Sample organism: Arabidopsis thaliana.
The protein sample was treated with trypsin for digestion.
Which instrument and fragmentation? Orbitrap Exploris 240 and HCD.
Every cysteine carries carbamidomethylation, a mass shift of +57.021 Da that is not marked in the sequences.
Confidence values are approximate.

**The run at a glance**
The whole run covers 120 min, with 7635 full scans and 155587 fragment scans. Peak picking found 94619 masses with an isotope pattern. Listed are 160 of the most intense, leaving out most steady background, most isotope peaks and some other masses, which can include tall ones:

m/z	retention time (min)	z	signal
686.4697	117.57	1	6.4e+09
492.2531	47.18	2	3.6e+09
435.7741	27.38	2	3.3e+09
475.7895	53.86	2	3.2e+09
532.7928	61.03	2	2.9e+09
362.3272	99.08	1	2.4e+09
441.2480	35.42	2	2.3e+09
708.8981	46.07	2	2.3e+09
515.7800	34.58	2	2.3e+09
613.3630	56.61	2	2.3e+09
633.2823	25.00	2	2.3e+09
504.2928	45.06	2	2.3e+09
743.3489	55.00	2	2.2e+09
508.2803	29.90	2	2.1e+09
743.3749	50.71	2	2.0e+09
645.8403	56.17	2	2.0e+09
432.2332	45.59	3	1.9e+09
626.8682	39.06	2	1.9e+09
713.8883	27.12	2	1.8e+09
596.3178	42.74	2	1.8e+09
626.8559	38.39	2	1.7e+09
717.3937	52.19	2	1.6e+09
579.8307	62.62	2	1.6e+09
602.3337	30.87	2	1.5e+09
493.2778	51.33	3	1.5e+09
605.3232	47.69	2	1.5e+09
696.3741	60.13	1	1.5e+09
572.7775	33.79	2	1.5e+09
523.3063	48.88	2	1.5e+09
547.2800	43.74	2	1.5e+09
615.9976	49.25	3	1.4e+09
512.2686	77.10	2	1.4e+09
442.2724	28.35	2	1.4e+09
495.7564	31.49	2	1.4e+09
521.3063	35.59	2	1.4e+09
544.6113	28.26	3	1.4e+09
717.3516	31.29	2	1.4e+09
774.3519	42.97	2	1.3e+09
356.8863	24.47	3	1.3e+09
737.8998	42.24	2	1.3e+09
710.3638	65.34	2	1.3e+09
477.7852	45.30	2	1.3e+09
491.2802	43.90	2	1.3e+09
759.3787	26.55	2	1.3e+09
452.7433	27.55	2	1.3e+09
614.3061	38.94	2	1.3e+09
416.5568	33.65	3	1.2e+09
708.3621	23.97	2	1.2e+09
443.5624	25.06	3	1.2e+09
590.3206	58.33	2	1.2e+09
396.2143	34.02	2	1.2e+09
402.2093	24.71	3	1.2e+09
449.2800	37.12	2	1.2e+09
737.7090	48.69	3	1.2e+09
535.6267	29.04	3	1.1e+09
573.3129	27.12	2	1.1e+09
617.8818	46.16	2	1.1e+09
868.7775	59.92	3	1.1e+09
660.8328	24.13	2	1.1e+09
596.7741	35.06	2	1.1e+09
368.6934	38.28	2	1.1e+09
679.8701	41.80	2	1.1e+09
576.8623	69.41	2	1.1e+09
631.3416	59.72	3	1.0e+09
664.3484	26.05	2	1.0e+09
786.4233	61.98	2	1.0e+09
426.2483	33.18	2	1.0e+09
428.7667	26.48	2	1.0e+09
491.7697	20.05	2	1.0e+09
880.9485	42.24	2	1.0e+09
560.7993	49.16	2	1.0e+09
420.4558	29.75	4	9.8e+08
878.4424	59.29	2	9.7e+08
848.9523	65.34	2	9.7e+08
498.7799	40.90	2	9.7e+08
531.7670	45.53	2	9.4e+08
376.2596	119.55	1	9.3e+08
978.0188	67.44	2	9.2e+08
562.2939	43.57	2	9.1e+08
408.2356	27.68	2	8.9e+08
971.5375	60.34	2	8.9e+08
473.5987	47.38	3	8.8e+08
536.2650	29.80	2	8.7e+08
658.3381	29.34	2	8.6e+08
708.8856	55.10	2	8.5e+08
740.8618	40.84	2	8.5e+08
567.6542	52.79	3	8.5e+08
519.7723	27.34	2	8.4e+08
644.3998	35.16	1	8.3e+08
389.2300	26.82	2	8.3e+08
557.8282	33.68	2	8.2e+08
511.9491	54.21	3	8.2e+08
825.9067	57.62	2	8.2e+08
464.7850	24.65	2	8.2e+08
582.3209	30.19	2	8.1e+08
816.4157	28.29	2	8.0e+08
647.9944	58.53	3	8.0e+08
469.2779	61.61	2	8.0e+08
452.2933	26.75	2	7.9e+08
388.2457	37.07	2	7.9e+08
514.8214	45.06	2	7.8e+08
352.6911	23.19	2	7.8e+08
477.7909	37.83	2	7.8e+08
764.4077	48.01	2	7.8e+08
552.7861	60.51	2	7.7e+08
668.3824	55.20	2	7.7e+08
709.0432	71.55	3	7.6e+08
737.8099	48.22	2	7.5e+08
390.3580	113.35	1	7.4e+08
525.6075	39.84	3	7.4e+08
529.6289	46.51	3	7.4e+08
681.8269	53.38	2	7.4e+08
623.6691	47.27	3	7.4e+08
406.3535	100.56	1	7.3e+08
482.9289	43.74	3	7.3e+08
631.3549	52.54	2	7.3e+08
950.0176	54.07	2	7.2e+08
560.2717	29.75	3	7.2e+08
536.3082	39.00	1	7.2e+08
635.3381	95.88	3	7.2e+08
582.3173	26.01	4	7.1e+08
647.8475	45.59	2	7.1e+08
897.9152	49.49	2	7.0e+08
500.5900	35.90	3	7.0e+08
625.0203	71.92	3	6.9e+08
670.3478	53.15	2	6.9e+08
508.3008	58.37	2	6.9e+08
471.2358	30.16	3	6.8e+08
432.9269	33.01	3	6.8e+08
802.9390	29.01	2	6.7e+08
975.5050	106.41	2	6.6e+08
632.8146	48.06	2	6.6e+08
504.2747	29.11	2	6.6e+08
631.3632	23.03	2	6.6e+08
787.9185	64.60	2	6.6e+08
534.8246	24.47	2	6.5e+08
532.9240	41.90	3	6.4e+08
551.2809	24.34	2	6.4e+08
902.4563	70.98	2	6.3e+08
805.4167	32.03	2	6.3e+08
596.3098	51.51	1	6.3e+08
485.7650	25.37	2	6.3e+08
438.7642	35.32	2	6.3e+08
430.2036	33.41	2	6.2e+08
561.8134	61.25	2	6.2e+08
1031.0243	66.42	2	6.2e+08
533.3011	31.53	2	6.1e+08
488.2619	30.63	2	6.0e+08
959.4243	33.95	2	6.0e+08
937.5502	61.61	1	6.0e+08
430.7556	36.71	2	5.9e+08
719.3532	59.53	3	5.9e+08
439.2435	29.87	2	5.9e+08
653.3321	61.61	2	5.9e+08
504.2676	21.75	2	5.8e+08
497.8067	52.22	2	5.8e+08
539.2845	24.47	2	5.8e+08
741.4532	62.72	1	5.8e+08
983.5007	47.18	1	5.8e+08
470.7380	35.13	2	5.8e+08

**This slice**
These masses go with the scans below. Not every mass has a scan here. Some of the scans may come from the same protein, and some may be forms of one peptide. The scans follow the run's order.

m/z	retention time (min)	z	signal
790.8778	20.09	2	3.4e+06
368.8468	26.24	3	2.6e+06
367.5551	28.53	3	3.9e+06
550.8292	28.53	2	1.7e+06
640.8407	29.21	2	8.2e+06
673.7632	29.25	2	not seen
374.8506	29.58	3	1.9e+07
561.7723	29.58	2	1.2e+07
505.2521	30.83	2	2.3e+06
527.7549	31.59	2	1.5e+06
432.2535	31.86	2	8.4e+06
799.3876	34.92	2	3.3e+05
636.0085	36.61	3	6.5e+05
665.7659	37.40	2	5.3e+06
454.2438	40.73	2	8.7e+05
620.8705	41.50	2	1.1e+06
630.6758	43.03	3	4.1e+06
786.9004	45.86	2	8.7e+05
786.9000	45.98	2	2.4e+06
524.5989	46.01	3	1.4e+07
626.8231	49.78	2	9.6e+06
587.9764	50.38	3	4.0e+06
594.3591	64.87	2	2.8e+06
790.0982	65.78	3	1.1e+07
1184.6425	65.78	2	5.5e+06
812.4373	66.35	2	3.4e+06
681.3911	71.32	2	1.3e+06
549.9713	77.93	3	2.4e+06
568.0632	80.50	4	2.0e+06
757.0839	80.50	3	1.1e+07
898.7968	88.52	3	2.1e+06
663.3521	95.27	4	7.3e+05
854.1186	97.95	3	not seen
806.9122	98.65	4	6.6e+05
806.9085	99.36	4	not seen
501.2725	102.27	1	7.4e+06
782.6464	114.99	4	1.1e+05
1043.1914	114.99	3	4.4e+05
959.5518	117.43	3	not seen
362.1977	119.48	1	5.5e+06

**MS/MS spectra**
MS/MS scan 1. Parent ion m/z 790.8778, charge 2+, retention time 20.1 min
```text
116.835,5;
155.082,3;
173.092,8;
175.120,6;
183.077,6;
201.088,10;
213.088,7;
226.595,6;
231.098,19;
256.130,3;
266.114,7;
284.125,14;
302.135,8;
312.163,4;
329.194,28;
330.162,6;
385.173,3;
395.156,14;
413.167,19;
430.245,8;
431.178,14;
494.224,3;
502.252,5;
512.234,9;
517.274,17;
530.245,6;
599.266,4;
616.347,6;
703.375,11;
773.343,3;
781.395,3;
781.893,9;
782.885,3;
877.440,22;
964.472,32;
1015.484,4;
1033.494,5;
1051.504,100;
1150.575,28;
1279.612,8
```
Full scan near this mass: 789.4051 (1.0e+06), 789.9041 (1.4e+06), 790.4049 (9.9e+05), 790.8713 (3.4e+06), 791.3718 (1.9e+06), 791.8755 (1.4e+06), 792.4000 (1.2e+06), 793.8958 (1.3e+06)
Peptide candidates:
1. EATEEGLISSSQMAK: 0.60
From: MA3 DOMAIN-CONTAINING TRANSLATION REGULATORY FACTOR 4 (MRF4, Q9STL9), if the peptide is right
Peak assignments:
* 173.092 = a2
* 183.077 = b2-H2O
* 201.088 = b2
* 284.125 = b3-H2O
* 302.135 = b3
* 413.167 = b4-H2O
* 431.178 = b4
* 1150.575 = y11
* 1279.612 = y12

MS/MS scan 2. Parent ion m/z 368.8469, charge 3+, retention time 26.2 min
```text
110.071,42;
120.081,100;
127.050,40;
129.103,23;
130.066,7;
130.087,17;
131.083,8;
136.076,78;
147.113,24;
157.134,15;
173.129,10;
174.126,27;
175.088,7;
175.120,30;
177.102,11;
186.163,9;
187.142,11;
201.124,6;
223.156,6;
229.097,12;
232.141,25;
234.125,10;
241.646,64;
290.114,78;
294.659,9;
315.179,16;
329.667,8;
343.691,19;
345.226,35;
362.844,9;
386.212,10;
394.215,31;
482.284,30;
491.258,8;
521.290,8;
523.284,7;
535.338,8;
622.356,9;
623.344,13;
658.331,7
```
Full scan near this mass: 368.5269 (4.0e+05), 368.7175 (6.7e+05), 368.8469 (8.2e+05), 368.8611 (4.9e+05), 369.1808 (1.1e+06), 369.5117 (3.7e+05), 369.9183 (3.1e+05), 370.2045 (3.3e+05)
Peptide candidates:
1. D[Dehydrated]GYTGFHIGR: 0.85
From: Granule-bound starch synthase 1, chloroplastic/amyloplastic (GBSS1, Q9MAQ0)
Peak assignments:
* 110.071 = immonium H
* 120.081 = immonium F
* 127.050 = a2
* 136.076 = immonium Y
* 175.120 = y1
* 232.141 = y2
* 241.646 = y4^2+
* 290.114 = a3
* 315.179 = y5^2+
* 343.691 = y6^2+
* 345.226 = y3
* 362.844 = parent-H2O^3+
* 394.215 = y7^2+
* 482.284 = y4

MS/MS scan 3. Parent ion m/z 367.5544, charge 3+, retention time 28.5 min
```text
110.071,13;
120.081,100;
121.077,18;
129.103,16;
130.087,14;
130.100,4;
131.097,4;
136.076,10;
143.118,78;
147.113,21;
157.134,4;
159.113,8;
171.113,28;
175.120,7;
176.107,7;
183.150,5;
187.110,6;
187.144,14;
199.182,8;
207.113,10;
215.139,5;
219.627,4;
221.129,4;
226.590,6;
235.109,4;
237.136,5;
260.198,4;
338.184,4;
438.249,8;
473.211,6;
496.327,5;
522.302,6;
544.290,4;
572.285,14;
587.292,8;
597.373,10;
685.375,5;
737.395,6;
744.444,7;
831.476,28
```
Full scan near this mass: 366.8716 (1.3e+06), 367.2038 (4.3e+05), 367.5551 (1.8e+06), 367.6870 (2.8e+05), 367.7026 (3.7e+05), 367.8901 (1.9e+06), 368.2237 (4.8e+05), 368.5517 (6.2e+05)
Peptide candidates:
1. VAVSFTHVIK: 0.99
From: Xylulose 5-phosphate/phosphate translocator, chloroplastic (XPT, Q9LF61)
Peak assignments:
* 110.071 = immonium H
* 120.081 = immonium F
* 129.103 = y1-H2O
* 130.087 = y1-NH3
* 143.118 = a2
* 147.113 = y1
* 159.113 = internal VS-CO
* 171.113 = b2
* 187.110 = internal VS
* 207.113 = internal SF-CO
* 235.109 = internal SF
* 237.136 = internal HV
* 260.198 = y2
* 338.184 = internal THV
* 496.327 = y4
* 597.373 = y5
* 744.444 = y6
* 831.476 = y7

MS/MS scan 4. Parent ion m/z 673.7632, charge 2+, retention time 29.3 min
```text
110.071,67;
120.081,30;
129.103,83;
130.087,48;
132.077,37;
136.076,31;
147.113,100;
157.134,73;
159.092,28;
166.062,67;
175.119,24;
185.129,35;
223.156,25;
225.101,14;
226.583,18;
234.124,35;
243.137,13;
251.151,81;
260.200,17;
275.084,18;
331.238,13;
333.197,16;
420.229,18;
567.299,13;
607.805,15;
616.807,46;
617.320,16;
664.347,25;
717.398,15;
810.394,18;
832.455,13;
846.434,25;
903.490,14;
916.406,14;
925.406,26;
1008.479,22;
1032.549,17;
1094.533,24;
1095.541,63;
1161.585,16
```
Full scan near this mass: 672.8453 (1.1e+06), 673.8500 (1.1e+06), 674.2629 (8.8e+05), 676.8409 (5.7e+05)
Peptide candidates:
1. NCM[Oxidation]DQDFSWK: 0.99
From: Granule-bound starch synthase 1, chloroplastic/amyloplastic (GBSS1, Q9MAQ0)
Peak assignments:
* 120.081 = immonium F
* 129.103 = y1-H2O
* 130.087 = y1-NH3
* 147.113 = y1
* 159.092 = immonium W
* 275.084 = b2
* 333.197 = y2
* 420.229 = y3
* 567.299 = y4
* 810.394 = y6
* 925.406 = y7

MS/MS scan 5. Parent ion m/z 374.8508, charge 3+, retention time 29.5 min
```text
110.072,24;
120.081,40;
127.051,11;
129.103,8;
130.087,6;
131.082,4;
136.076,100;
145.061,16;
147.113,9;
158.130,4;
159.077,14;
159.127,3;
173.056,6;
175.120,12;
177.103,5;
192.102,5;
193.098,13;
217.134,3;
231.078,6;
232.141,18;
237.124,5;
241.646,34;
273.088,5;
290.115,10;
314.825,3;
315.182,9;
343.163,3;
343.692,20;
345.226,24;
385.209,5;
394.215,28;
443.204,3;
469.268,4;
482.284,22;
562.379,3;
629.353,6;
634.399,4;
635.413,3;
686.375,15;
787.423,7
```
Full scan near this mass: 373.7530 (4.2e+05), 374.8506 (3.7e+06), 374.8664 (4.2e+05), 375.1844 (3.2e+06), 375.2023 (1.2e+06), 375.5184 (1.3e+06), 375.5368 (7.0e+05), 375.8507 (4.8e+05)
Compared with scan 2, this peptide measures about 18.01 Da heavier. The peaks in common include scan 2's y1, y2, y3, y4, y4^2+, y5^2+, y6^2+ and y7^2+.
Peptide candidates:
1. DGYTGFHIGR: 0.99
From: Granule-bound starch synthase 1, chloroplastic/amyloplastic (GBSS1, Q9MAQ0)
Peak assignments:
* 110.072 = immonium H
* 120.081 = immonium F
* 131.082 = internal TG-CO
* 136.076 = immonium Y
* 145.061 = a2
* 159.077 = internal TG
* 173.056 = b2
* 175.120 = y1
* 232.141 = y2
* 241.646 = y4^2+
* 315.182 = y5^2+
* 343.692 = y6^2+
* 345.226 = y3
* 385.209 = y7-H2O^2+
* 394.215 = y7^2+
* 443.204 = internal TGFH
* 482.284 = y4
* 629.353 = y5
* 686.375 = y6
* 787.423 = y7

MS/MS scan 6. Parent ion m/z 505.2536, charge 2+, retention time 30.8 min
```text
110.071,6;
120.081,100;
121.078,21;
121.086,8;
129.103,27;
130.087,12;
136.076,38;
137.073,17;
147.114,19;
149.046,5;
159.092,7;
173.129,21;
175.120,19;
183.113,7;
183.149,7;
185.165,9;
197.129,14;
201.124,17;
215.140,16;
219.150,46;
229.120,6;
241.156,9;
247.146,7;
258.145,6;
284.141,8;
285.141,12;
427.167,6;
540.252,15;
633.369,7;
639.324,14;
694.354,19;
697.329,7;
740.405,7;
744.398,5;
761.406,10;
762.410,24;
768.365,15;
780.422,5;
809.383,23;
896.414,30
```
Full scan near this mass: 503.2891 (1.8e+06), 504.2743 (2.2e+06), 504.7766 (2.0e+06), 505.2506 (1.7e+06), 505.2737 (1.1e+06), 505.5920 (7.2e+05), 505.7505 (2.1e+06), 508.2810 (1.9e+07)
Peptide candidates:
1. LSDGSFLDR: 0.99
From: Ubiquitin carboxyl-terminal hydrolase 3 (UCH3, Q8GWE1)
Peak assignments:
* 120.081 = immonium F
* 121.086 = immonium F isotope
* 173.129 = a2
* 175.120 = y1
* 183.113 = b2-H2O
* 201.124 = b2
* 694.354 = y6
* 809.383 = y7
* 896.414 = y8

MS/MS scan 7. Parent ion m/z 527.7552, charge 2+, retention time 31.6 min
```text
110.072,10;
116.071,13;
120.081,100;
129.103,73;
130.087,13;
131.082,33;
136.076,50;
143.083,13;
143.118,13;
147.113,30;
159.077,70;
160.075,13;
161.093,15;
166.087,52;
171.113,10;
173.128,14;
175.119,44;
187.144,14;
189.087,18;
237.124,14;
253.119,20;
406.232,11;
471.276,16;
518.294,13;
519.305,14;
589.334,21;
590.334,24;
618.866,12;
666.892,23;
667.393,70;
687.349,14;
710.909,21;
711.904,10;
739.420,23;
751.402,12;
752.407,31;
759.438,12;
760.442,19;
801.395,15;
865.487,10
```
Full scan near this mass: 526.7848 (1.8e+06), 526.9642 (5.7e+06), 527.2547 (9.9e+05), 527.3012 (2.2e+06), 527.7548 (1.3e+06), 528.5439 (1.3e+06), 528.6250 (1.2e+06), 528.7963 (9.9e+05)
Peptide candidates:
1. KGWVSENSF with an M+1 precursor: 0.80
From: hypothetical protein (At3g60810, A0A384LPW6), if the peptide is right
Peak assignments:
* 120.081 = immonium F
* 166.087 = y1
* 253.119 = y2
* 471.276 = b4
* 687.349 = b6
* 801.395 = b7

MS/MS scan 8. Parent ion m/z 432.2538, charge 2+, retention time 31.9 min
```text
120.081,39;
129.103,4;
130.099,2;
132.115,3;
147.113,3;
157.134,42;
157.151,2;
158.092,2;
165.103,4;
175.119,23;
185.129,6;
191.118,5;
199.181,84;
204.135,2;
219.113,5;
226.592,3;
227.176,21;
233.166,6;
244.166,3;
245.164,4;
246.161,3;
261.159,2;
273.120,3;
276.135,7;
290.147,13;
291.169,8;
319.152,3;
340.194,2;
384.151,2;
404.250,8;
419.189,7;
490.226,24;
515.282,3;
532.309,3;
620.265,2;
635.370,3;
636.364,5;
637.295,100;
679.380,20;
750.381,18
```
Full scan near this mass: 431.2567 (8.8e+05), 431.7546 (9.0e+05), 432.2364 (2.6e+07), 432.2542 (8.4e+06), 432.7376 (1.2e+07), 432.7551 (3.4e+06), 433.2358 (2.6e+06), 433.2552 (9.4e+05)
Peptide candidates:
1. AIFQLSGK: 0.95
From: hypothetical protein (At3g60810, A0A384LPW6)
Peak assignments:
* 120.081 = immonium F
* 129.103 = y1-H2O
* 147.113 = y1
* 157.134 = a2
* 185.129 = b2
* 204.135 = y2
* 291.169 = y3
* 340.194 = y6^2+
* 404.250 = y4
* 515.282 = y5-NH3
* 532.309 = y5
* 679.380 = y6

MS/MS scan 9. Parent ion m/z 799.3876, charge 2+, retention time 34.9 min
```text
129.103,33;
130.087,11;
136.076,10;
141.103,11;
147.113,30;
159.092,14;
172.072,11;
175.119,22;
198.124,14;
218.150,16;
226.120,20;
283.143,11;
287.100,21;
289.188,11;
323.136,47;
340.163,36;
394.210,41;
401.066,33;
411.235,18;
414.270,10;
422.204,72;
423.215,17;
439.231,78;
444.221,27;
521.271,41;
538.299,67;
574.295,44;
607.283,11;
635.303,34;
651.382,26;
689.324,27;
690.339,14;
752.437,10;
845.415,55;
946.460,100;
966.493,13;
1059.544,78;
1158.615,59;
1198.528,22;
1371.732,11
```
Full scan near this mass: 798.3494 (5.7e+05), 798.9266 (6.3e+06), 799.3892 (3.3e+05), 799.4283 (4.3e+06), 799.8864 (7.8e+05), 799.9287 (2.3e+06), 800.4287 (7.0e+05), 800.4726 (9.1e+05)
Peptide candidates:
1. M[Oxidation]QNELMTATNSLTK: 0.45
2. MQNELM[Oxidation]TATNSLTK: 0.10
From: Dimethylallyl, adenosine tRNA methylthiotransferase (At1g62780, Q8VY70), if the peptide is right
Peak assignments, assuming the first:
* 129.103 = y1-H2O
* 130.087 = y1-NH3
* 147.113 = y1
* 966.493 = y9

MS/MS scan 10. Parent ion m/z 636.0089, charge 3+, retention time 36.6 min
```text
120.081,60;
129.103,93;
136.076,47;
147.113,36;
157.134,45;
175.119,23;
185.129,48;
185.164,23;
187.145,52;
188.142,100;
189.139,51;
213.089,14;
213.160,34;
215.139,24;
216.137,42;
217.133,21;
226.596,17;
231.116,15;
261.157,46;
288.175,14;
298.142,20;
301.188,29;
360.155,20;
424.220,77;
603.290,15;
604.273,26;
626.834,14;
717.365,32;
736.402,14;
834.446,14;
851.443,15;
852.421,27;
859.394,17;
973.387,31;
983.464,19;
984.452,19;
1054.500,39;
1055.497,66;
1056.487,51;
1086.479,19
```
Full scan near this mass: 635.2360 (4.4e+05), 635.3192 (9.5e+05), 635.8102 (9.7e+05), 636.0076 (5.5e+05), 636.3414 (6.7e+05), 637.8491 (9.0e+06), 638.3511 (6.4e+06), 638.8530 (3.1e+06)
Peptide candidates:
1. KM[Oxidation]EAQILELEEKFPGK: 0.90
From: Granule-bound starch synthase 1, chloroplastic/amyloplastic (GBSS1, Q9MAQ0)
Peak assignments:
* 120.081 = immonium F
* 129.103 = y1-H2O
* 147.113 = y1
* 301.188 = y3
* 604.273 = b5
* 717.365 = b6
* 834.446 = y7

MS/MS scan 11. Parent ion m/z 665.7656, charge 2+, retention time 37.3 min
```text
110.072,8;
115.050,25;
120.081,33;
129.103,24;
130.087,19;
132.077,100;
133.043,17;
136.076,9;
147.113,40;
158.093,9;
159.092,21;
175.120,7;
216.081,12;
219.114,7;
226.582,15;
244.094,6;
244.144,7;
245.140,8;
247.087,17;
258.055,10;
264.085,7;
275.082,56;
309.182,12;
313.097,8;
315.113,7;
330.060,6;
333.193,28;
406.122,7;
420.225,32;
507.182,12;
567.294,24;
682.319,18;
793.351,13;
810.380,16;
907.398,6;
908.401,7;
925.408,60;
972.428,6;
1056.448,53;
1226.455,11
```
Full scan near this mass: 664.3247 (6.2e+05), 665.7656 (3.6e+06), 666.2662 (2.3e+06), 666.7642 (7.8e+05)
Compared with scan 4, this peptide measures about 16.00 Da lighter. Shared peaks include scan 4's b2, y1, y2, y3, y4, y6 and y7.
Peptide candidates:
1. NCMDQDFSWK: 0.99
From: Granule-bound starch synthase 1, chloroplastic/amyloplastic (GBSS1, Q9MAQ0)
Peak assignments:
* 120.081 = immonium F
* 129.103 = y1-H2O
* 130.087 = y1-NH3
* 133.043 = immonium C(cam)
* 147.113 = y1
* 159.092 = immonium W
* 244.094 = internal DQ
* 247.087 = a2
* 258.055 = b2-NH3
* 275.082 = b2
* 333.193 = y2
* 406.122 = b3
* 420.225 = y3
* 567.294 = y4
* 682.319 = y5
* 793.351 = y6-NH3
* 810.380 = y6
* 907.398 = y7-H2O
* 908.401 = y7-H2O isotope
* 925.408 = y7
* 1056.448 = y8

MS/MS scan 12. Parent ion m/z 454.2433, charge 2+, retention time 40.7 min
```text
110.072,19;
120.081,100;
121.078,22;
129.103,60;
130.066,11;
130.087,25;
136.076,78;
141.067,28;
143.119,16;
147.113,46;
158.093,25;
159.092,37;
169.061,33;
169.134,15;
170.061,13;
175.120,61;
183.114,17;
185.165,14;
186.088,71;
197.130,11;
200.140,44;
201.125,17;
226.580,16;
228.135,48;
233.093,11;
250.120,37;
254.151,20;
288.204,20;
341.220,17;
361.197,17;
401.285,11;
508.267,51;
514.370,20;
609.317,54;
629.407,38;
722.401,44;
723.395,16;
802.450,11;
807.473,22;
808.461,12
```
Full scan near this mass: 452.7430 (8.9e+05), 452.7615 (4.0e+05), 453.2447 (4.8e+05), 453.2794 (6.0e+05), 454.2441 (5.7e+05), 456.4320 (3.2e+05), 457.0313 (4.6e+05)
Peptide candidates:
1. ANLTFWR: 0.99
From: Plastidial pyruvate kinase 1, chloroplastic (PKP1, Q9LIK0)
Peak assignments:
* 120.081 = immonium F
* 158.093 = a2
* 159.092 = immonium W
* 169.061 = b2-NH3
* 175.120 = y1
* 186.088 = b2
* 200.140 = internal NL-CO
* 228.135 = internal NL
* 361.197 = y2
* 508.267 = y3
* 609.317 = y4
* 722.401 = y5

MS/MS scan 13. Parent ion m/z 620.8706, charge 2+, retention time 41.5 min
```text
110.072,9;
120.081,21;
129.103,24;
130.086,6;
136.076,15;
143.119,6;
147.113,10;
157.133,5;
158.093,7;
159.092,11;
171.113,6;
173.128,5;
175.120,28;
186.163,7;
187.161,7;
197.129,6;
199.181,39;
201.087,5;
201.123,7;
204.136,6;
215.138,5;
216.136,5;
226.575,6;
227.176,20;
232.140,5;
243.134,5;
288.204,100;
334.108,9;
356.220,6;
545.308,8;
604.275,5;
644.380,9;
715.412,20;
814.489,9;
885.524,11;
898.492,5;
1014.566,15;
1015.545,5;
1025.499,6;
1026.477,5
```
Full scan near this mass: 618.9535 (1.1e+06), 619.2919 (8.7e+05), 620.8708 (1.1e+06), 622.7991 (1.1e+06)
Peptide candidates:
1. LLEAVAVNNLGK: 0.99
From: CDP-diacylglycerol--glycerol-3-phosphate 3-phosphatidyltransferase 1, chloroplastic/mitochondrial (PGPS1, O80952)
Peak assignments:
* 129.103 = y1-H2O
* 130.086 = y1-NH3
* 147.113 = y1
* 199.181 = a2
* 204.136 = y2
* 227.176 = b2
* 356.220 = b3
* 545.308 = y5
* 644.380 = y6
* 715.412 = y7
* 814.489 = y8
* 885.524 = y9
* 1014.566 = y10

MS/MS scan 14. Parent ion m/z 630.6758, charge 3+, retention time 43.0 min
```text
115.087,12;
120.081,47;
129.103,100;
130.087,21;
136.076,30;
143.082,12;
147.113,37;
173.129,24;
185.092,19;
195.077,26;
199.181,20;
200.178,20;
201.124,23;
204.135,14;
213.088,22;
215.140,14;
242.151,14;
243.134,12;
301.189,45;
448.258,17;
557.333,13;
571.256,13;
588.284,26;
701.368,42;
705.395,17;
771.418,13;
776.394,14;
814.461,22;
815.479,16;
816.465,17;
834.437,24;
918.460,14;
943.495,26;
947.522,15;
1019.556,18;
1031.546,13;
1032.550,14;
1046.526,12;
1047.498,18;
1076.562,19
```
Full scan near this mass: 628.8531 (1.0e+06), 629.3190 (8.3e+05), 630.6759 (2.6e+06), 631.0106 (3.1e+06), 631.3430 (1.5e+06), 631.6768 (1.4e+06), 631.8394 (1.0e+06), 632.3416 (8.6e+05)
Against scan 10, the neutral mass is about 16.00 Da lighter. The peaks in common include that scan's y1, y3 and y7. Moved by the same mass: scan 10's b5 to 588.284, b6 to 701.368.
Peptide candidates:
1. KMEAQILELEEKFPGK: 0.99
From: Granule-bound starch synthase 1, chloroplastic/amyloplastic (GBSS1, Q9MAQ0)
Peak assignments:
* 120.081 = immonium F
* 129.103 = y1-H2O
* 130.087 = y1-NH3
* 147.113 = y1
* 204.135 = y2
* 215.140 = internal LE-CO
* 242.151 = internal QI
* 243.134 = internal LE
* 301.189 = y3
* 448.258 = y4
* 571.256 = b5-NH3
* 588.284 = b5
* 701.368 = b6
* 705.395 = y6
* 834.437 = y7
* 943.495 = b8
* 947.522 = y8
* 1076.562 = y9

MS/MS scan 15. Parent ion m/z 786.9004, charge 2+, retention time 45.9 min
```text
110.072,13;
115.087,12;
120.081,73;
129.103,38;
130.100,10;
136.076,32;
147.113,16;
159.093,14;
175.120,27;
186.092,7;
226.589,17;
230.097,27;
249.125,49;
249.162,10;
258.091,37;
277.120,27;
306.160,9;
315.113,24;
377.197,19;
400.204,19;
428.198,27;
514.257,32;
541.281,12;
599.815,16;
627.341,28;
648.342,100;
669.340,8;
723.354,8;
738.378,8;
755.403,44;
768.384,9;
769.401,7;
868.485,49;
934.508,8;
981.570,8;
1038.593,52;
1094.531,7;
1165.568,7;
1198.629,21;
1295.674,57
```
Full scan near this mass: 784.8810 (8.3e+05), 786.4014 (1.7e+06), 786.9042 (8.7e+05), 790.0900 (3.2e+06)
Peptide candidates:
1. FEPCGLIQLHAMR with an M+1 precursor: 0.99
From: Granule-bound starch synthase 1, chloroplastic/amyloplastic (GBSS1, Q9MAQ0)
Peak assignments:
* 110.072 = immonium H
* 120.081 = immonium F
* 175.120 = y1
* 230.097 = internal PC-CO
* 249.125 = a2
* 258.091 = internal PC
* 277.120 = b2
* 306.160 = y2
* 315.113 = internal PCG
* 377.197 = y3
* 428.198 = internal PCGL
* 514.257 = y4
* 541.281 = internal PCGLI
* 599.815 = y10^2+
* 627.341 = y5
* 648.342 = y11^2+
* 669.340 = internal PCGLIQ
* 738.378 = y6-NH3
* 755.403 = y6
* 868.485 = y7
* 981.570 = y8
* 1038.593 = y9
* 1198.629 = y10
* 1295.674 = y11

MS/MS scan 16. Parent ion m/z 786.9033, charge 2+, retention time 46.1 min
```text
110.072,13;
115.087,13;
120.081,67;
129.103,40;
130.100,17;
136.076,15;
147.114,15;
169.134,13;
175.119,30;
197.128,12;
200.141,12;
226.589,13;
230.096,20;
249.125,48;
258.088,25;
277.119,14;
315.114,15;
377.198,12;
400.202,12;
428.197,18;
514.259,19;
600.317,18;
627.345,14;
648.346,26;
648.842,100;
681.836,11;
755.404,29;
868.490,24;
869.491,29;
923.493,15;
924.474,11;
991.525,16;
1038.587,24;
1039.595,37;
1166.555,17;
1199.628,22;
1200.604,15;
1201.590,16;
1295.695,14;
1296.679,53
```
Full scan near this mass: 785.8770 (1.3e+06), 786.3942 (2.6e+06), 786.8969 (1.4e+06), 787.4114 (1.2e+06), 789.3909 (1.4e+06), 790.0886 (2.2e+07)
Peptide candidates:
1. FEPCGLIQLHAMR with an M+1 precursor: 0.99
From: Granule-bound starch synthase 1, chloroplastic/amyloplastic (GBSS1, Q9MAQ0)
Peak assignments:
* 110.072 = immonium H
* 120.081 = immonium F
* 175.119 = y1
* 249.125 = a2
* 277.119 = b2
* 315.114 = internal PCG
* 377.198 = y3
* 428.197 = internal PCGL
* 514.259 = y4
* 627.345 = y5
* 648.346 = y11^2+
* 648.842 = y11^2+ isotope
* 755.404 = y6
* 868.490 = y7
* 869.491 = y7 isotope
* 1038.587 = y9
* 1039.595 = y9 isotope
* 1295.695 = y11

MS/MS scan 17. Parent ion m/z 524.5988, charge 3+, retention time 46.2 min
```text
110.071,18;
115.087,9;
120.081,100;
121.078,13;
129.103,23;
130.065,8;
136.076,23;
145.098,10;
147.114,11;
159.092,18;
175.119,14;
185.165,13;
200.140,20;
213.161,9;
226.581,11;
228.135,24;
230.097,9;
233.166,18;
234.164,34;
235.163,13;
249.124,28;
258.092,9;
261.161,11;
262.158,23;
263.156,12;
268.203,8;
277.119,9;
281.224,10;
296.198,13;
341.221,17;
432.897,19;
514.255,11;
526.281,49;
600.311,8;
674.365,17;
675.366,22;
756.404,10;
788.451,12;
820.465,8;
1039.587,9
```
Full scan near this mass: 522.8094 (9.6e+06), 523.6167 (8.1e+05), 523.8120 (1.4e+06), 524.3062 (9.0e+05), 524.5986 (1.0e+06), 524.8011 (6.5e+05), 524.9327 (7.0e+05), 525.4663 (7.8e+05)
Peptide candidates:
1. FEPCGLIQLHAMR: 0.90
From: Granule-bound starch synthase 1, chloroplastic/amyloplastic (GBSS1, Q9MAQ0)
Peak assignments:
* 110.071 = immonium H
* 120.081 = immonium F
* 175.119 = y1
* 249.124 = a2
* 277.119 = b2
* 514.255 = y4

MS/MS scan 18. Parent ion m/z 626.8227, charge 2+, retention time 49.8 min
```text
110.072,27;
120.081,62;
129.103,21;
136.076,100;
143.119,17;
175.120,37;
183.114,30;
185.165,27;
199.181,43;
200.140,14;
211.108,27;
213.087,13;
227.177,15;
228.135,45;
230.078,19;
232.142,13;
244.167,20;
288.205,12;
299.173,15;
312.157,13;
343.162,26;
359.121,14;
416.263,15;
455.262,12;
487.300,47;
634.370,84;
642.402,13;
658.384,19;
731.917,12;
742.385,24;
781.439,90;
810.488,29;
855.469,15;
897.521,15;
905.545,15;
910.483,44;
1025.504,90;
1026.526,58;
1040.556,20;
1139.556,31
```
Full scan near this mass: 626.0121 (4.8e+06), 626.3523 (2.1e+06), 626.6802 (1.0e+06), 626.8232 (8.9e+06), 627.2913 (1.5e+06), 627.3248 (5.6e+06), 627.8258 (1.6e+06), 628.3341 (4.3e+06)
Peptide candidates:
1. LNDEFFAQIR: 0.99
From: Dimethylallyl, adenosine tRNA methylthiotransferase (At1g62780, Q8VY70)
Peak assignments:
* 120.081 = immonium F
* 175.120 = y1
* 200.140 = a2
* 211.108 = b2-NH3
* 228.135 = b2
* 230.078 = internal ND
* 288.205 = y2
* 343.162 = b3
* 359.121 = internal NDE
* 416.263 = y3
* 487.300 = y4
* 634.370 = y5
* 781.439 = y6
* 910.483 = y7
* 1025.504 = y8
* 1139.556 = y9

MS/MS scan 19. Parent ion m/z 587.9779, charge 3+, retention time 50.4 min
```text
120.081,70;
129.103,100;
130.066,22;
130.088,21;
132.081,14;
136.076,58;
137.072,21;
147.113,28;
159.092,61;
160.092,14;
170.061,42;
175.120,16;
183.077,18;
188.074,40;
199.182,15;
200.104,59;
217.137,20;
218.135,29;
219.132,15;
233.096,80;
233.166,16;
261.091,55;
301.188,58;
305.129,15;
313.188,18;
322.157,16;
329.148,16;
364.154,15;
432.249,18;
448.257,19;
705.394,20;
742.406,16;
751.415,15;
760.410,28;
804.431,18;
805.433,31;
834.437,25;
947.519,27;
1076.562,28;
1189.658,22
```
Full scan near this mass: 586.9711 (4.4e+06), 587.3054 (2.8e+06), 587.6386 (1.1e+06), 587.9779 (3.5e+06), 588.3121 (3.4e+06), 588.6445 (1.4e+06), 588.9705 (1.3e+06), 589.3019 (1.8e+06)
Relative to scan 14, the neutral mass is about 128.09 Da lighter. Recurring here: scan 14's y1, y3, y4, y6, y7, y8 and y9.
Peptide candidates:
1. MEAQILELEEKFPGK: 0.99
From: Granule-bound starch synthase 1, chloroplastic/amyloplastic (GBSS1, Q9MAQ0)
Peak assignments:
* 120.081 = immonium F
* 129.103 = y1-H2O
* 130.088 = y1-NH3
* 147.113 = y1
* 233.096 = a2
* 261.091 = b2
* 301.188 = y3
* 313.188 = internal AQI
* 329.148 = internal EAQ
* 448.257 = y4
* 705.394 = y6
* 742.406 = y13-H2O^2+
* 751.415 = y13^2+
* 834.437 = y7
* 947.519 = y8
* 1076.562 = y9
* 1189.658 = y10

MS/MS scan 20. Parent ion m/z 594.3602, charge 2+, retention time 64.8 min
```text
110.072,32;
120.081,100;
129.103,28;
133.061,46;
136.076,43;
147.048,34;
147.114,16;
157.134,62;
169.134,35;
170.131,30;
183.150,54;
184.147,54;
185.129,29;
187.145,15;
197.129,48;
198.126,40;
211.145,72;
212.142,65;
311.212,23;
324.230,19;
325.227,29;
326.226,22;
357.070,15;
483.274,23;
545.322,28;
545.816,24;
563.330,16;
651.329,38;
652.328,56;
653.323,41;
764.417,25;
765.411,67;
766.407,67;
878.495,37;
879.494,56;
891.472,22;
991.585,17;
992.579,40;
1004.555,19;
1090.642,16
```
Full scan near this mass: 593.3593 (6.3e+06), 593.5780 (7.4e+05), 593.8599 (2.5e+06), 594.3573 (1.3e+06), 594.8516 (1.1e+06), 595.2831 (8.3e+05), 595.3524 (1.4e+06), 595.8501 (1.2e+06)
Peptide candidates:
1. VPILVSGFSIR: 0.90
From: PUA domain-containing protein (AN1_LOCUS987, A0A654E944)
Peak assignments:
* 120.081 = immonium F
* 169.134 = a2
* 197.129 = b2
* 324.230 = internal PIL
* 765.411 = y7
* 878.495 = y8
* 991.585 = y9

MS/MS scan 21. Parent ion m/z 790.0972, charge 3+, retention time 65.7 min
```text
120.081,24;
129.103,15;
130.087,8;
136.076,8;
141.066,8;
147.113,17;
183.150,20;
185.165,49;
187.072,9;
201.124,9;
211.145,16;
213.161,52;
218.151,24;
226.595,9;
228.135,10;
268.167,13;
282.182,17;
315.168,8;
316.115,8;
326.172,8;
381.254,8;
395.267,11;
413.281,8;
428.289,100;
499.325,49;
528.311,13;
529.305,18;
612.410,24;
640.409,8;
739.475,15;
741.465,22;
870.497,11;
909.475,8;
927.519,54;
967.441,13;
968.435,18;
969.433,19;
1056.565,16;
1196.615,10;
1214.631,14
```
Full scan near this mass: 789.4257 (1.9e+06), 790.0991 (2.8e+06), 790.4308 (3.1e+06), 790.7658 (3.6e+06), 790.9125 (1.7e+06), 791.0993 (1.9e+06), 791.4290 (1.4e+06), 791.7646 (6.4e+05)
Peptide candidates:
1. VLLSLNVAGSEAGTEGEEIAPLAK: 0.99
From: Granule-bound starch synthase 1, chloroplastic/amyloplastic (GBSS1, Q9MAQ0)
Peak assignments:
* 129.103 = y1-H2O
* 130.087 = y1-NH3
* 147.113 = y1
* 183.150 = internal PL-CO
* 185.165 = a2
* 187.072 = internal EG
* 201.124 = y2-NH3
* 211.145 = internal PL
* 213.161 = b2
* 218.151 = y2
* 228.135 = internal LN
* 282.182 = internal IAP
* 315.168 = internal SLN
* 316.115 = internal EGE
* 395.267 = b4-H2O
* 413.281 = b4
* 428.289 = y4
* 499.325 = y5
* 612.410 = y6
* 640.409 = b6
* 739.475 = b7
* 870.497 = y8
* 927.519 = y9
* 1056.565 = y10
* 1196.615 = y12-H2O
* 1214.631 = y12

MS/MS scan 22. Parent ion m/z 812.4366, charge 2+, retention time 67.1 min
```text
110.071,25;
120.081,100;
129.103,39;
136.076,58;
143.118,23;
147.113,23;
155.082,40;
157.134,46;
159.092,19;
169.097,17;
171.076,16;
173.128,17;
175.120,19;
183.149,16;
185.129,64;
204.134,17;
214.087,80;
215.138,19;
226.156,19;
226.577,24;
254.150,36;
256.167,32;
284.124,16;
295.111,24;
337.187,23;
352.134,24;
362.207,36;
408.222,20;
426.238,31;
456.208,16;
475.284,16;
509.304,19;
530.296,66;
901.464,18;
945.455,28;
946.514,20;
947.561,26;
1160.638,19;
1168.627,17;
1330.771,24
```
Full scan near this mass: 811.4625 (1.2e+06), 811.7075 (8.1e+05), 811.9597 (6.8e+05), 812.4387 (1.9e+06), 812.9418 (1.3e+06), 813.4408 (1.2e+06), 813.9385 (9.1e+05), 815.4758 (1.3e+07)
Peptide candidates:
1. FM[Oxidation]GLNVQMVILGTGK: 0.90
From: Granule-bound starch synthase 1, chloroplastic/amyloplastic (GBSS1, Q9MAQ0)
Peak assignments:
* 120.081 = immonium F
* 129.103 = y1-H2O
* 147.113 = y1
* 204.134 = y2
* 295.111 = b2
* 352.134 = b3
* 362.207 = y4
* 475.284 = y5

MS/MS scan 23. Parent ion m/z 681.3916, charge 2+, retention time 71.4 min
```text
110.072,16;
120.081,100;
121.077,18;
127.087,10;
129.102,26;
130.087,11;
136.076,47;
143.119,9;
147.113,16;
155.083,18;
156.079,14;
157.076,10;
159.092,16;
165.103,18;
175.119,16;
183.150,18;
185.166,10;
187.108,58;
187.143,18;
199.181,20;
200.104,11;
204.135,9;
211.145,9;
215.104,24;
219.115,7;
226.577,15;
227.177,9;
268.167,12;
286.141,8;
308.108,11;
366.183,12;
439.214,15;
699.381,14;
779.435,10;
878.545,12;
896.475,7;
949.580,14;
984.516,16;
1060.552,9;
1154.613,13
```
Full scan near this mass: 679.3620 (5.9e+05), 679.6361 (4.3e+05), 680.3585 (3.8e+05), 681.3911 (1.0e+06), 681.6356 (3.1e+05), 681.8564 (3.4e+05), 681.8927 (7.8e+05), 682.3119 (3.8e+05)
Peptide candidates:
1. DVAQALLLVYEK: 0.90
From: NAD(P)-binding Rossmann-fold superfamily protein (CRL1, O22809)
Peak assignments:
* 129.102 = y1-H2O
* 130.087 = y1-NH3
* 136.076 = immonium Y
* 147.113 = y1
* 187.108 = a2
* 215.104 = b2
* 286.141 = b3
* 439.214 = y3

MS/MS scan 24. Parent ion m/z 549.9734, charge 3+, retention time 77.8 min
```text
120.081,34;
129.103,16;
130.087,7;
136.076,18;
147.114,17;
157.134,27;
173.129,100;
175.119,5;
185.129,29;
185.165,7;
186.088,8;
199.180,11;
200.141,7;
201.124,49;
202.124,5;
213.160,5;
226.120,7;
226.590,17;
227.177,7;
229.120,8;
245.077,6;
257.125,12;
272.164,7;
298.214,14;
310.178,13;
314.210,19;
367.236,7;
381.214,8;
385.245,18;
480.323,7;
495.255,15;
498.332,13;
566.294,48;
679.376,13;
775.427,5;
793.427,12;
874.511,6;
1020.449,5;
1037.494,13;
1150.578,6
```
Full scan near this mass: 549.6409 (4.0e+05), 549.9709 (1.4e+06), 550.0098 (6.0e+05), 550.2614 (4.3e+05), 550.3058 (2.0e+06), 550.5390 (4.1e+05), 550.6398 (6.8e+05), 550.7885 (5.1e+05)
Peptide candidates:
1. SLLALLDENIANAYK: 0.99
From: Dimethylallyl, adenosine tRNA methylthiotransferase (At1g62780, Q8VY70)
Peak assignments:
* 129.103 = y1-H2O
* 130.087 = y1-NH3
* 136.076 = immonium Y
* 147.114 = y1
* 157.134 = internal LA-CO
* 173.129 = a2
* 185.129 = internal LA
* 186.088 = internal AN
* 199.180 = internal LL-CO
* 201.124 = b2
* 227.177 = internal LL
* 229.120 = internal LD
* 245.077 = internal DE
* 257.125 = internal ANA
* 298.214 = internal LLA
* 310.178 = y2
* 314.210 = b3
* 367.236 = b4-H2O
* 381.214 = y3
* 385.245 = b4
* 480.323 = b5-H2O
* 495.255 = y4
* 498.332 = b5
* 566.294 = y5
* 679.376 = y6
* 793.427 = y7
* 1037.494 = y9
* 1150.578 = y10

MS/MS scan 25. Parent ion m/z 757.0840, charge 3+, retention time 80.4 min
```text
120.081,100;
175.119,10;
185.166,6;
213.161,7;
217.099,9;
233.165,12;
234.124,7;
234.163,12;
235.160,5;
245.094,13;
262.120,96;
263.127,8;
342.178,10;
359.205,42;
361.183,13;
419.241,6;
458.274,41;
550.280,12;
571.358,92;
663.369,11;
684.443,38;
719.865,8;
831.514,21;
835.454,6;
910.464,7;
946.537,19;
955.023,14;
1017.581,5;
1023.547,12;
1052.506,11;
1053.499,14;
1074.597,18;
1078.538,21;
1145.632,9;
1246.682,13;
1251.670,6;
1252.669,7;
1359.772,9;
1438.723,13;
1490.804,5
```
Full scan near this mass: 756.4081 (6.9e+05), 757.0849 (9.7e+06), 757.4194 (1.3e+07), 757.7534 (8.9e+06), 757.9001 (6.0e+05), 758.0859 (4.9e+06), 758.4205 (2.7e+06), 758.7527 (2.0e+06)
Peptide candidates:
1. FNVPLAHMITAGADFIIVPSR: 0.99
From: Granule-bound starch synthase 1, chloroplastic/amyloplastic (GBSS1, Q9MAQ0)
Peak assignments:
* 120.081 = immonium F
* 175.119 = y1
* 185.166 = internal IV-CO
* 213.161 = internal IV
* 234.124 = a2
* 245.094 = b2-NH3
* 262.120 = b2
* 342.178 = y3-NH3
* 359.205 = y3
* 361.183 = b3
* 419.241 = internal PLAH
* 458.274 = y4
* 550.280 = internal PLAHM
* 571.358 = y5
* 663.369 = internal PLAHMI
* 684.443 = y6
* 719.865 = b14^2+
* 831.514 = y7
* 910.464 = b8
* 946.537 = y8
* 955.023 = y18^2+
* 1017.581 = y9
* 1023.547 = b9
* 1074.597 = y10
* 1145.632 = y11
* 1246.682 = y12
* 1359.772 = y13
* 1438.723 = b14
* 1490.804 = y14

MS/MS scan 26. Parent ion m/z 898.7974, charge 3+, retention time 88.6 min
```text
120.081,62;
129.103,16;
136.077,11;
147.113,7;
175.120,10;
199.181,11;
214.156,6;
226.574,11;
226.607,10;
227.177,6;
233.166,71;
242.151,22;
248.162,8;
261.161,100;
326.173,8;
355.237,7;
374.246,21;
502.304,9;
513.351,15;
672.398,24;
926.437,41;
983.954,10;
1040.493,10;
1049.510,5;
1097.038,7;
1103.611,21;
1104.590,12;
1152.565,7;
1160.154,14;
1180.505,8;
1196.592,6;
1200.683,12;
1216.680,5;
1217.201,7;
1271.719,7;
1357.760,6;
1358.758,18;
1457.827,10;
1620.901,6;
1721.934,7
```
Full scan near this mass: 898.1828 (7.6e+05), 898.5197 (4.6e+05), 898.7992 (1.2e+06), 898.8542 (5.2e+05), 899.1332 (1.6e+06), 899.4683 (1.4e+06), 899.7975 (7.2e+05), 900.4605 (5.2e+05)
Peptide candidates:
1. LFIQIIDPADEDKFDFDPLDVTK: 0.99
From: Catalase-2 (CAT2, P25819)
Peak assignments:
* 120.081 = immonium F
* 129.103 = y1-H2O
* 147.113 = y1
* 199.181 = internal II-CO
* 214.156 = internal IQ-CO
* 227.177 = internal II
* 233.166 = a2
* 242.151 = internal IQ
* 248.162 = y2
* 261.161 = b2
* 326.173 = internal IDP
* 355.237 = internal IQI
* 374.246 = b3
* 502.304 = b4
* 672.398 = y6
* 926.437 = y16^2+
* 983.954 = y17^2+
* 1040.493 = y18^2+
* 1049.510 = y9
* 1097.038 = y19^2+
* 1152.565 = y20-NH3^2+
* 1196.592 = y10

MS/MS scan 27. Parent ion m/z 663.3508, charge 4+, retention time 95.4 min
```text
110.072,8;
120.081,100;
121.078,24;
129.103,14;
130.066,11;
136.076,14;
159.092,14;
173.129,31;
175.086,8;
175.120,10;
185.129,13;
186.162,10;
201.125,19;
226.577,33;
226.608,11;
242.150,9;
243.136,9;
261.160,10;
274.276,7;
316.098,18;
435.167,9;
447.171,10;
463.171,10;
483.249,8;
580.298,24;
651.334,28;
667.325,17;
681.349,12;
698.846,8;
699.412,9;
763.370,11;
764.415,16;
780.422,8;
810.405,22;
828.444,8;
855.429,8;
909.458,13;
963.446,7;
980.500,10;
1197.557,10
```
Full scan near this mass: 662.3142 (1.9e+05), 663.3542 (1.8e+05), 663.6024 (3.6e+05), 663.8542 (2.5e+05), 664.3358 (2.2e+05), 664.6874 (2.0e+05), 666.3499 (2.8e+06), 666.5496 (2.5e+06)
Peptide candidates:
1. SLQGTVLEIAIESISEAVETPGHNR: 0.99
From: Exocyst complex component SEC5A (SEC5A, Q8S3U9)
Peak assignments:
* 110.072 = immonium H
* 173.129 = a2
* 175.120 = y1
* 201.125 = b2
* 483.249 = y4
* 580.298 = y5
* 651.334 = y18^3+
* 681.349 = y6
* 698.846 = y13^2+
* 699.412 = b7
* 763.370 = y14^2+
* 828.444 = b8
* 855.429 = y16^2+
* 909.458 = y8
* 980.500 = y9

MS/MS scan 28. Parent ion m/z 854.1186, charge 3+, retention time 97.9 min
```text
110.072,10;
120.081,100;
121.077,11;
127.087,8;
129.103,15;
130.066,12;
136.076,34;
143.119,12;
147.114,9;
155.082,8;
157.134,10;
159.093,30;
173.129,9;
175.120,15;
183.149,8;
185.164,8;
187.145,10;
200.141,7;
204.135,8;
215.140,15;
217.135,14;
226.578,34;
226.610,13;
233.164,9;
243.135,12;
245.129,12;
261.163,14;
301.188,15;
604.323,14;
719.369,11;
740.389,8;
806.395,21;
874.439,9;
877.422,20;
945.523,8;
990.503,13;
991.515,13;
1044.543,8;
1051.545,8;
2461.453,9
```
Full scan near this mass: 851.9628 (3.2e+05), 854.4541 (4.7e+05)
Peptide candidates:
1. IESIDSLTNLEEIILASDGAMVAR: 0.90
From: Plastidial pyruvate kinase 1, chloroplastic (PKP1, Q9LIK0)
Peak assignments:
* 175.120 = y1
* 215.140 = a2
* 243.135 = b2
* 604.323 = y6
* 740.389 = b7-H2O
* 806.395 = y8
* 877.422 = y9
* 990.503 = y10
* 991.515 = y10 isotope

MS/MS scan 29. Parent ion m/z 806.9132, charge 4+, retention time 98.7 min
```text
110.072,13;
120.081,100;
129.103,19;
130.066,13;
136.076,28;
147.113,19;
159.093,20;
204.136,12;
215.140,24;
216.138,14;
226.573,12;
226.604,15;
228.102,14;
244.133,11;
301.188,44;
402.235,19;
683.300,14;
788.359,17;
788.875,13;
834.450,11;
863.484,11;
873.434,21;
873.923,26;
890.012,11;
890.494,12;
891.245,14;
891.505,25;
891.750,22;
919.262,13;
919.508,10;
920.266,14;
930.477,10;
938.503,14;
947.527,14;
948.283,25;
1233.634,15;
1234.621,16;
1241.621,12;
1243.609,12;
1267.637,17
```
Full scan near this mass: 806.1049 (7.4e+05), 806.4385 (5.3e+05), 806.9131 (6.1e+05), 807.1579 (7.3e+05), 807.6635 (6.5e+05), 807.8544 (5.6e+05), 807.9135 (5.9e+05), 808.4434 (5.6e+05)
Peptide candidates:
1. KDDYVHVEYESPILGLVDDVEFLFTPGK: 0.90
From: hypothetical protein (At3g60810, A0A384LPW6)
Peak assignments:
* 110.072 = immonium H
* 120.081 = immonium F
* 129.103 = y1-H2O
* 136.076 = immonium Y
* 147.113 = y1
* 204.136 = y2
* 216.138 = a2
* 244.133 = b2
* 301.188 = y3
* 402.235 = y4
* 683.300 = b11^2+
* 788.359 = b13^2+
* 873.434 = b15^2+
* 938.503 = y8
* 1267.637 = y11

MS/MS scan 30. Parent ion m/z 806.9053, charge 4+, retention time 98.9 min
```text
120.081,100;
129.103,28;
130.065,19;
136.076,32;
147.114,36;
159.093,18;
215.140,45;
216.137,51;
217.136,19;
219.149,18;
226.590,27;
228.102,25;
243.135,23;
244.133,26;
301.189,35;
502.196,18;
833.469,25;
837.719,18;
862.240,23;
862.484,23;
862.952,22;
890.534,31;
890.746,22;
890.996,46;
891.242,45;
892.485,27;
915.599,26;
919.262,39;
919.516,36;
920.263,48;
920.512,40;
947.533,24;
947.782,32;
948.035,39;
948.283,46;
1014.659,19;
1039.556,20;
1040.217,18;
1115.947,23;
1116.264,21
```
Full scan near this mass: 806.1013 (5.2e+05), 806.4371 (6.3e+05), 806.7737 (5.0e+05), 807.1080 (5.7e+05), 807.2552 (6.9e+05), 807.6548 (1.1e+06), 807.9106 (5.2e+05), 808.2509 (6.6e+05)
Same precursor as scan 29 and at about the same time. The peaks in common include that scan's b2, y1 and y3.
Peptide candidates:
1. KDDYVHVEYESPILGLVDDVEFLFTPGK: 0.60
From: hypothetical protein (At3g60810, A0A384LPW6), if the peptide is right
Peak assignments:
* 120.081 = immonium F
* 129.103 = y1-H2O
* 136.076 = immonium Y
* 147.114 = y1
* 216.137 = a2
* 244.133 = b2
* 301.189 = y3

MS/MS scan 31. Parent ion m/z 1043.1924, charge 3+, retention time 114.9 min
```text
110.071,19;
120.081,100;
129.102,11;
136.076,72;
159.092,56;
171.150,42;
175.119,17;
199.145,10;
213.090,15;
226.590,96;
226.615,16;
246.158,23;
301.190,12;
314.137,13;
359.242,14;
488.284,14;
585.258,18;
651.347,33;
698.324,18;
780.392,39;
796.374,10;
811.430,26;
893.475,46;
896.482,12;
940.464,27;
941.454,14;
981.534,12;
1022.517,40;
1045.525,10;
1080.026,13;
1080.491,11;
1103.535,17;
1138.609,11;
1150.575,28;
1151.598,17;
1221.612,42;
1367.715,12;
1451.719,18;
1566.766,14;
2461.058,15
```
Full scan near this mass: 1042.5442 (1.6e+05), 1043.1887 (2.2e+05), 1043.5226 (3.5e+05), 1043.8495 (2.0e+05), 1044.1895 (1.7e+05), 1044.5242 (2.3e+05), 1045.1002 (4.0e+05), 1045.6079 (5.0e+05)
Peptide candidates:
1. VVPDTAAELIEYFLDTEAQEIEYEIAR: 0.99
From: Dimethylallyl, adenosine tRNA methylthiotransferase (At1g62780, Q8VY70)
Peak assignments:
* 120.081 = immonium F
* 136.076 = immonium Y
* 171.150 = a2
* 175.119 = y1
* 199.145 = b2
* 213.090 = internal PD
* 246.158 = y2
* 314.137 = internal PDT
* 359.242 = y3
* 488.284 = y4
* 651.347 = y5
* 780.392 = y6
* 893.475 = y7
* 896.482 = b9
* 1022.517 = y8
* 1138.609 = b11
* 1150.575 = y9
* 1221.612 = y10
* 1451.719 = y12

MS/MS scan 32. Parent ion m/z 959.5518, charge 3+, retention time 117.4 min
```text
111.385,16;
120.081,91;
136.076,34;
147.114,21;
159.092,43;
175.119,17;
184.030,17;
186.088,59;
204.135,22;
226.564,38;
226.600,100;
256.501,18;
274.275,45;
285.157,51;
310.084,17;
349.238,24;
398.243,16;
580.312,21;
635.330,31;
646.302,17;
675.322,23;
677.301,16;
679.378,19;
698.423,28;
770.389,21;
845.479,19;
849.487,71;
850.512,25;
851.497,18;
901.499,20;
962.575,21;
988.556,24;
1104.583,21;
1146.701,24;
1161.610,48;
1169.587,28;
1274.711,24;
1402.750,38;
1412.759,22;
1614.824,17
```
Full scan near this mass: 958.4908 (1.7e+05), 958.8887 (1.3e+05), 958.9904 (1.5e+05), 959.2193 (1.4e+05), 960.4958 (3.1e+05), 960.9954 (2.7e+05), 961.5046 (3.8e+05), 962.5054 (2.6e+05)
Peptide candidates:
1. GQVIGDTVAFALGLATTLALLGIVASFAGK with an M+2 precursor: 0.90
From: Cytochrome c-type biogenesis ccda-like chloroplastic protein (CCDA, Q9M5P3)
Peak assignments:
* 120.081 = immonium F
* 147.114 = y1
* 186.088 = b2
* 204.135 = y2
* 285.157 = b3
* 398.243 = b4
* 580.312 = y6
* 679.378 = y7
* 849.487 = y9
* 962.575 = y10
* 1146.701 = y12

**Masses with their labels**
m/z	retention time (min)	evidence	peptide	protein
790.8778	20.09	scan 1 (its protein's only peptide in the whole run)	EATEEGLISSSQMAK (uncertain)	MRF4, if the peptide is right (rests on one peptide)
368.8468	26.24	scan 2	D[Dehydrated]GYTGFHIGR	GBSS1
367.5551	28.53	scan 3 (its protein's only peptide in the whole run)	VAVSFTHVIK	XPT (rests on one peptide)
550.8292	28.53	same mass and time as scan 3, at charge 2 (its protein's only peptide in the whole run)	VAVSFTHVIK	XPT (rests on one peptide)
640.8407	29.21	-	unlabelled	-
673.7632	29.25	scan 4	NCM[Oxidation]DQDFSWK	GBSS1
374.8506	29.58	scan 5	DGYTGFHIGR	GBSS1
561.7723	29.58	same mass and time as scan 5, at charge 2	DGYTGFHIGR	GBSS1
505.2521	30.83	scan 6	LSDGSFLDR	UCH3
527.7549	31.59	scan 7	KGWVSENSF with an M+1 precursor (uncertain)	hypothetical protein (A0A384LPW6), if the peptide is right
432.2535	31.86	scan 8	AIFQLSGK	hypothetical protein (A0A384LPW6)
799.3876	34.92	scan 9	M[Oxidation]QNELMTATNSLTK (only a guess)	Dimethylallyl, adenosine tRNA methylthiotransferase (Q8VY70), if the peptide is right
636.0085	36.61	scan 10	KM[Oxidation]EAQILELEEKFPGK	GBSS1
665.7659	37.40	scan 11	NCMDQDFSWK	GBSS1
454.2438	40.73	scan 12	ANLTFWR	PKP1
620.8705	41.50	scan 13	LLEAVAVNNLGK	PGPS1
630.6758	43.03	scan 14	KMEAQILELEEKFPGK	GBSS1
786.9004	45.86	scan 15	FEPCGLIQLHAMR with an M+1 precursor	GBSS1
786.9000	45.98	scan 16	FEPCGLIQLHAMR with an M+1 precursor	GBSS1
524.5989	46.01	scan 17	FEPCGLIQLHAMR	GBSS1
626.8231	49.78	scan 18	LNDEFFAQIR	Dimethylallyl, adenosine tRNA methylthiotransferase (Q8VY70)
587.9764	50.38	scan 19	MEAQILELEEKFPGK	GBSS1
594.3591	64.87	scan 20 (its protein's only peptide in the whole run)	VPILVSGFSIR	PUA domain-containing protein (A0A654E944) (rests on one peptide)
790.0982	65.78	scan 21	VLLSLNVAGSEAGTEGEEIAPLAK	GBSS1
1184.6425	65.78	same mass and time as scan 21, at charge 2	VLLSLNVAGSEAGTEGEEIAPLAK	GBSS1
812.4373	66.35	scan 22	FM[Oxidation]GLNVQMVILGTGK	GBSS1
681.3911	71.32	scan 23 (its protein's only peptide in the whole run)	DVAQALLLVYEK	CRL1 (rests on one peptide)
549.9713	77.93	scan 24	SLLALLDENIANAYK	Dimethylallyl, adenosine tRNA methylthiotransferase (Q8VY70)
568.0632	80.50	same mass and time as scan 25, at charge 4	FNVPLAHMITAGADFIIVPSR	GBSS1
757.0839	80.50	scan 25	FNVPLAHMITAGADFIIVPSR	GBSS1
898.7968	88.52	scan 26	LFIQIIDPADEDKFDFDPLDVTK	CAT2
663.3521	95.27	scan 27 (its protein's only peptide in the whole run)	SLQGTVLEIAIESISEAVETPGHNR	SEC5A (rests on one peptide)
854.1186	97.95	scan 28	IESIDSLTNLEEIILASDGAMVAR	PKP1
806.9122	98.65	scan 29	KDDYVHVEYESPILGLVDDVEFLFTPGK	hypothetical protein (A0A384LPW6)
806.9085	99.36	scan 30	KDDYVHVEYESPILGLVDDVEFLFTPGK (uncertain)	hypothetical protein (A0A384LPW6), if the peptide is right
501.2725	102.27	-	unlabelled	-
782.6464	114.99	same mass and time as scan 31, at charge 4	VVPDTAAELIEYFLDTEAQEIEYEIAR	Dimethylallyl, adenosine tRNA methylthiotransferase (Q8VY70)
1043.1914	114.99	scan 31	VVPDTAAELIEYFLDTEAQEIEYEIAR	Dimethylallyl, adenosine tRNA methylthiotransferase (Q8VY70)
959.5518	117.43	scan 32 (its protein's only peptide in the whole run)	GQVIGDTVAFALGLATTLALLGIVASFAGK with an M+2 precursor	CCDA (rests on one peptide)
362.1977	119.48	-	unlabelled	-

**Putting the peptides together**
- Scans 2, 4, 5, 10, 11, 14, 15, 16, 17, 19, 21, 22 and 25: 8 peptides of Granule-bound starch synthase 1, chloroplastic/amyloplastic (GBSS1, Q9MAQ0). These scans cover residues 426-440, 442-457, 464-497, 516-525, 563-572 and 581-604 of its 610 residues.
- Scans 8 and 29: 2 peptides of hypothetical protein (At3g60810, A0A384LPW6). These scans cover residues 60-67 and 145-172 of its 214 residues. Scans 7 and 30 may belong here too.
- Scans 12 and 28: 2 peptides of Plastidial pyruvate kinase 1, chloroplastic (PKP1, Q9LIK0). These scans cover residues 272-278 and 345-368 of its 596 residues.
- Scans 18, 24 and 31: 3 peptides of Dimethylallyl, adenosine tRNA methylthiotransferase (At1g62780, Q8VY70). These scans cover residues 84-110, 115-124 and 200-214 of its 237 residues. Scan 9 may belong here too.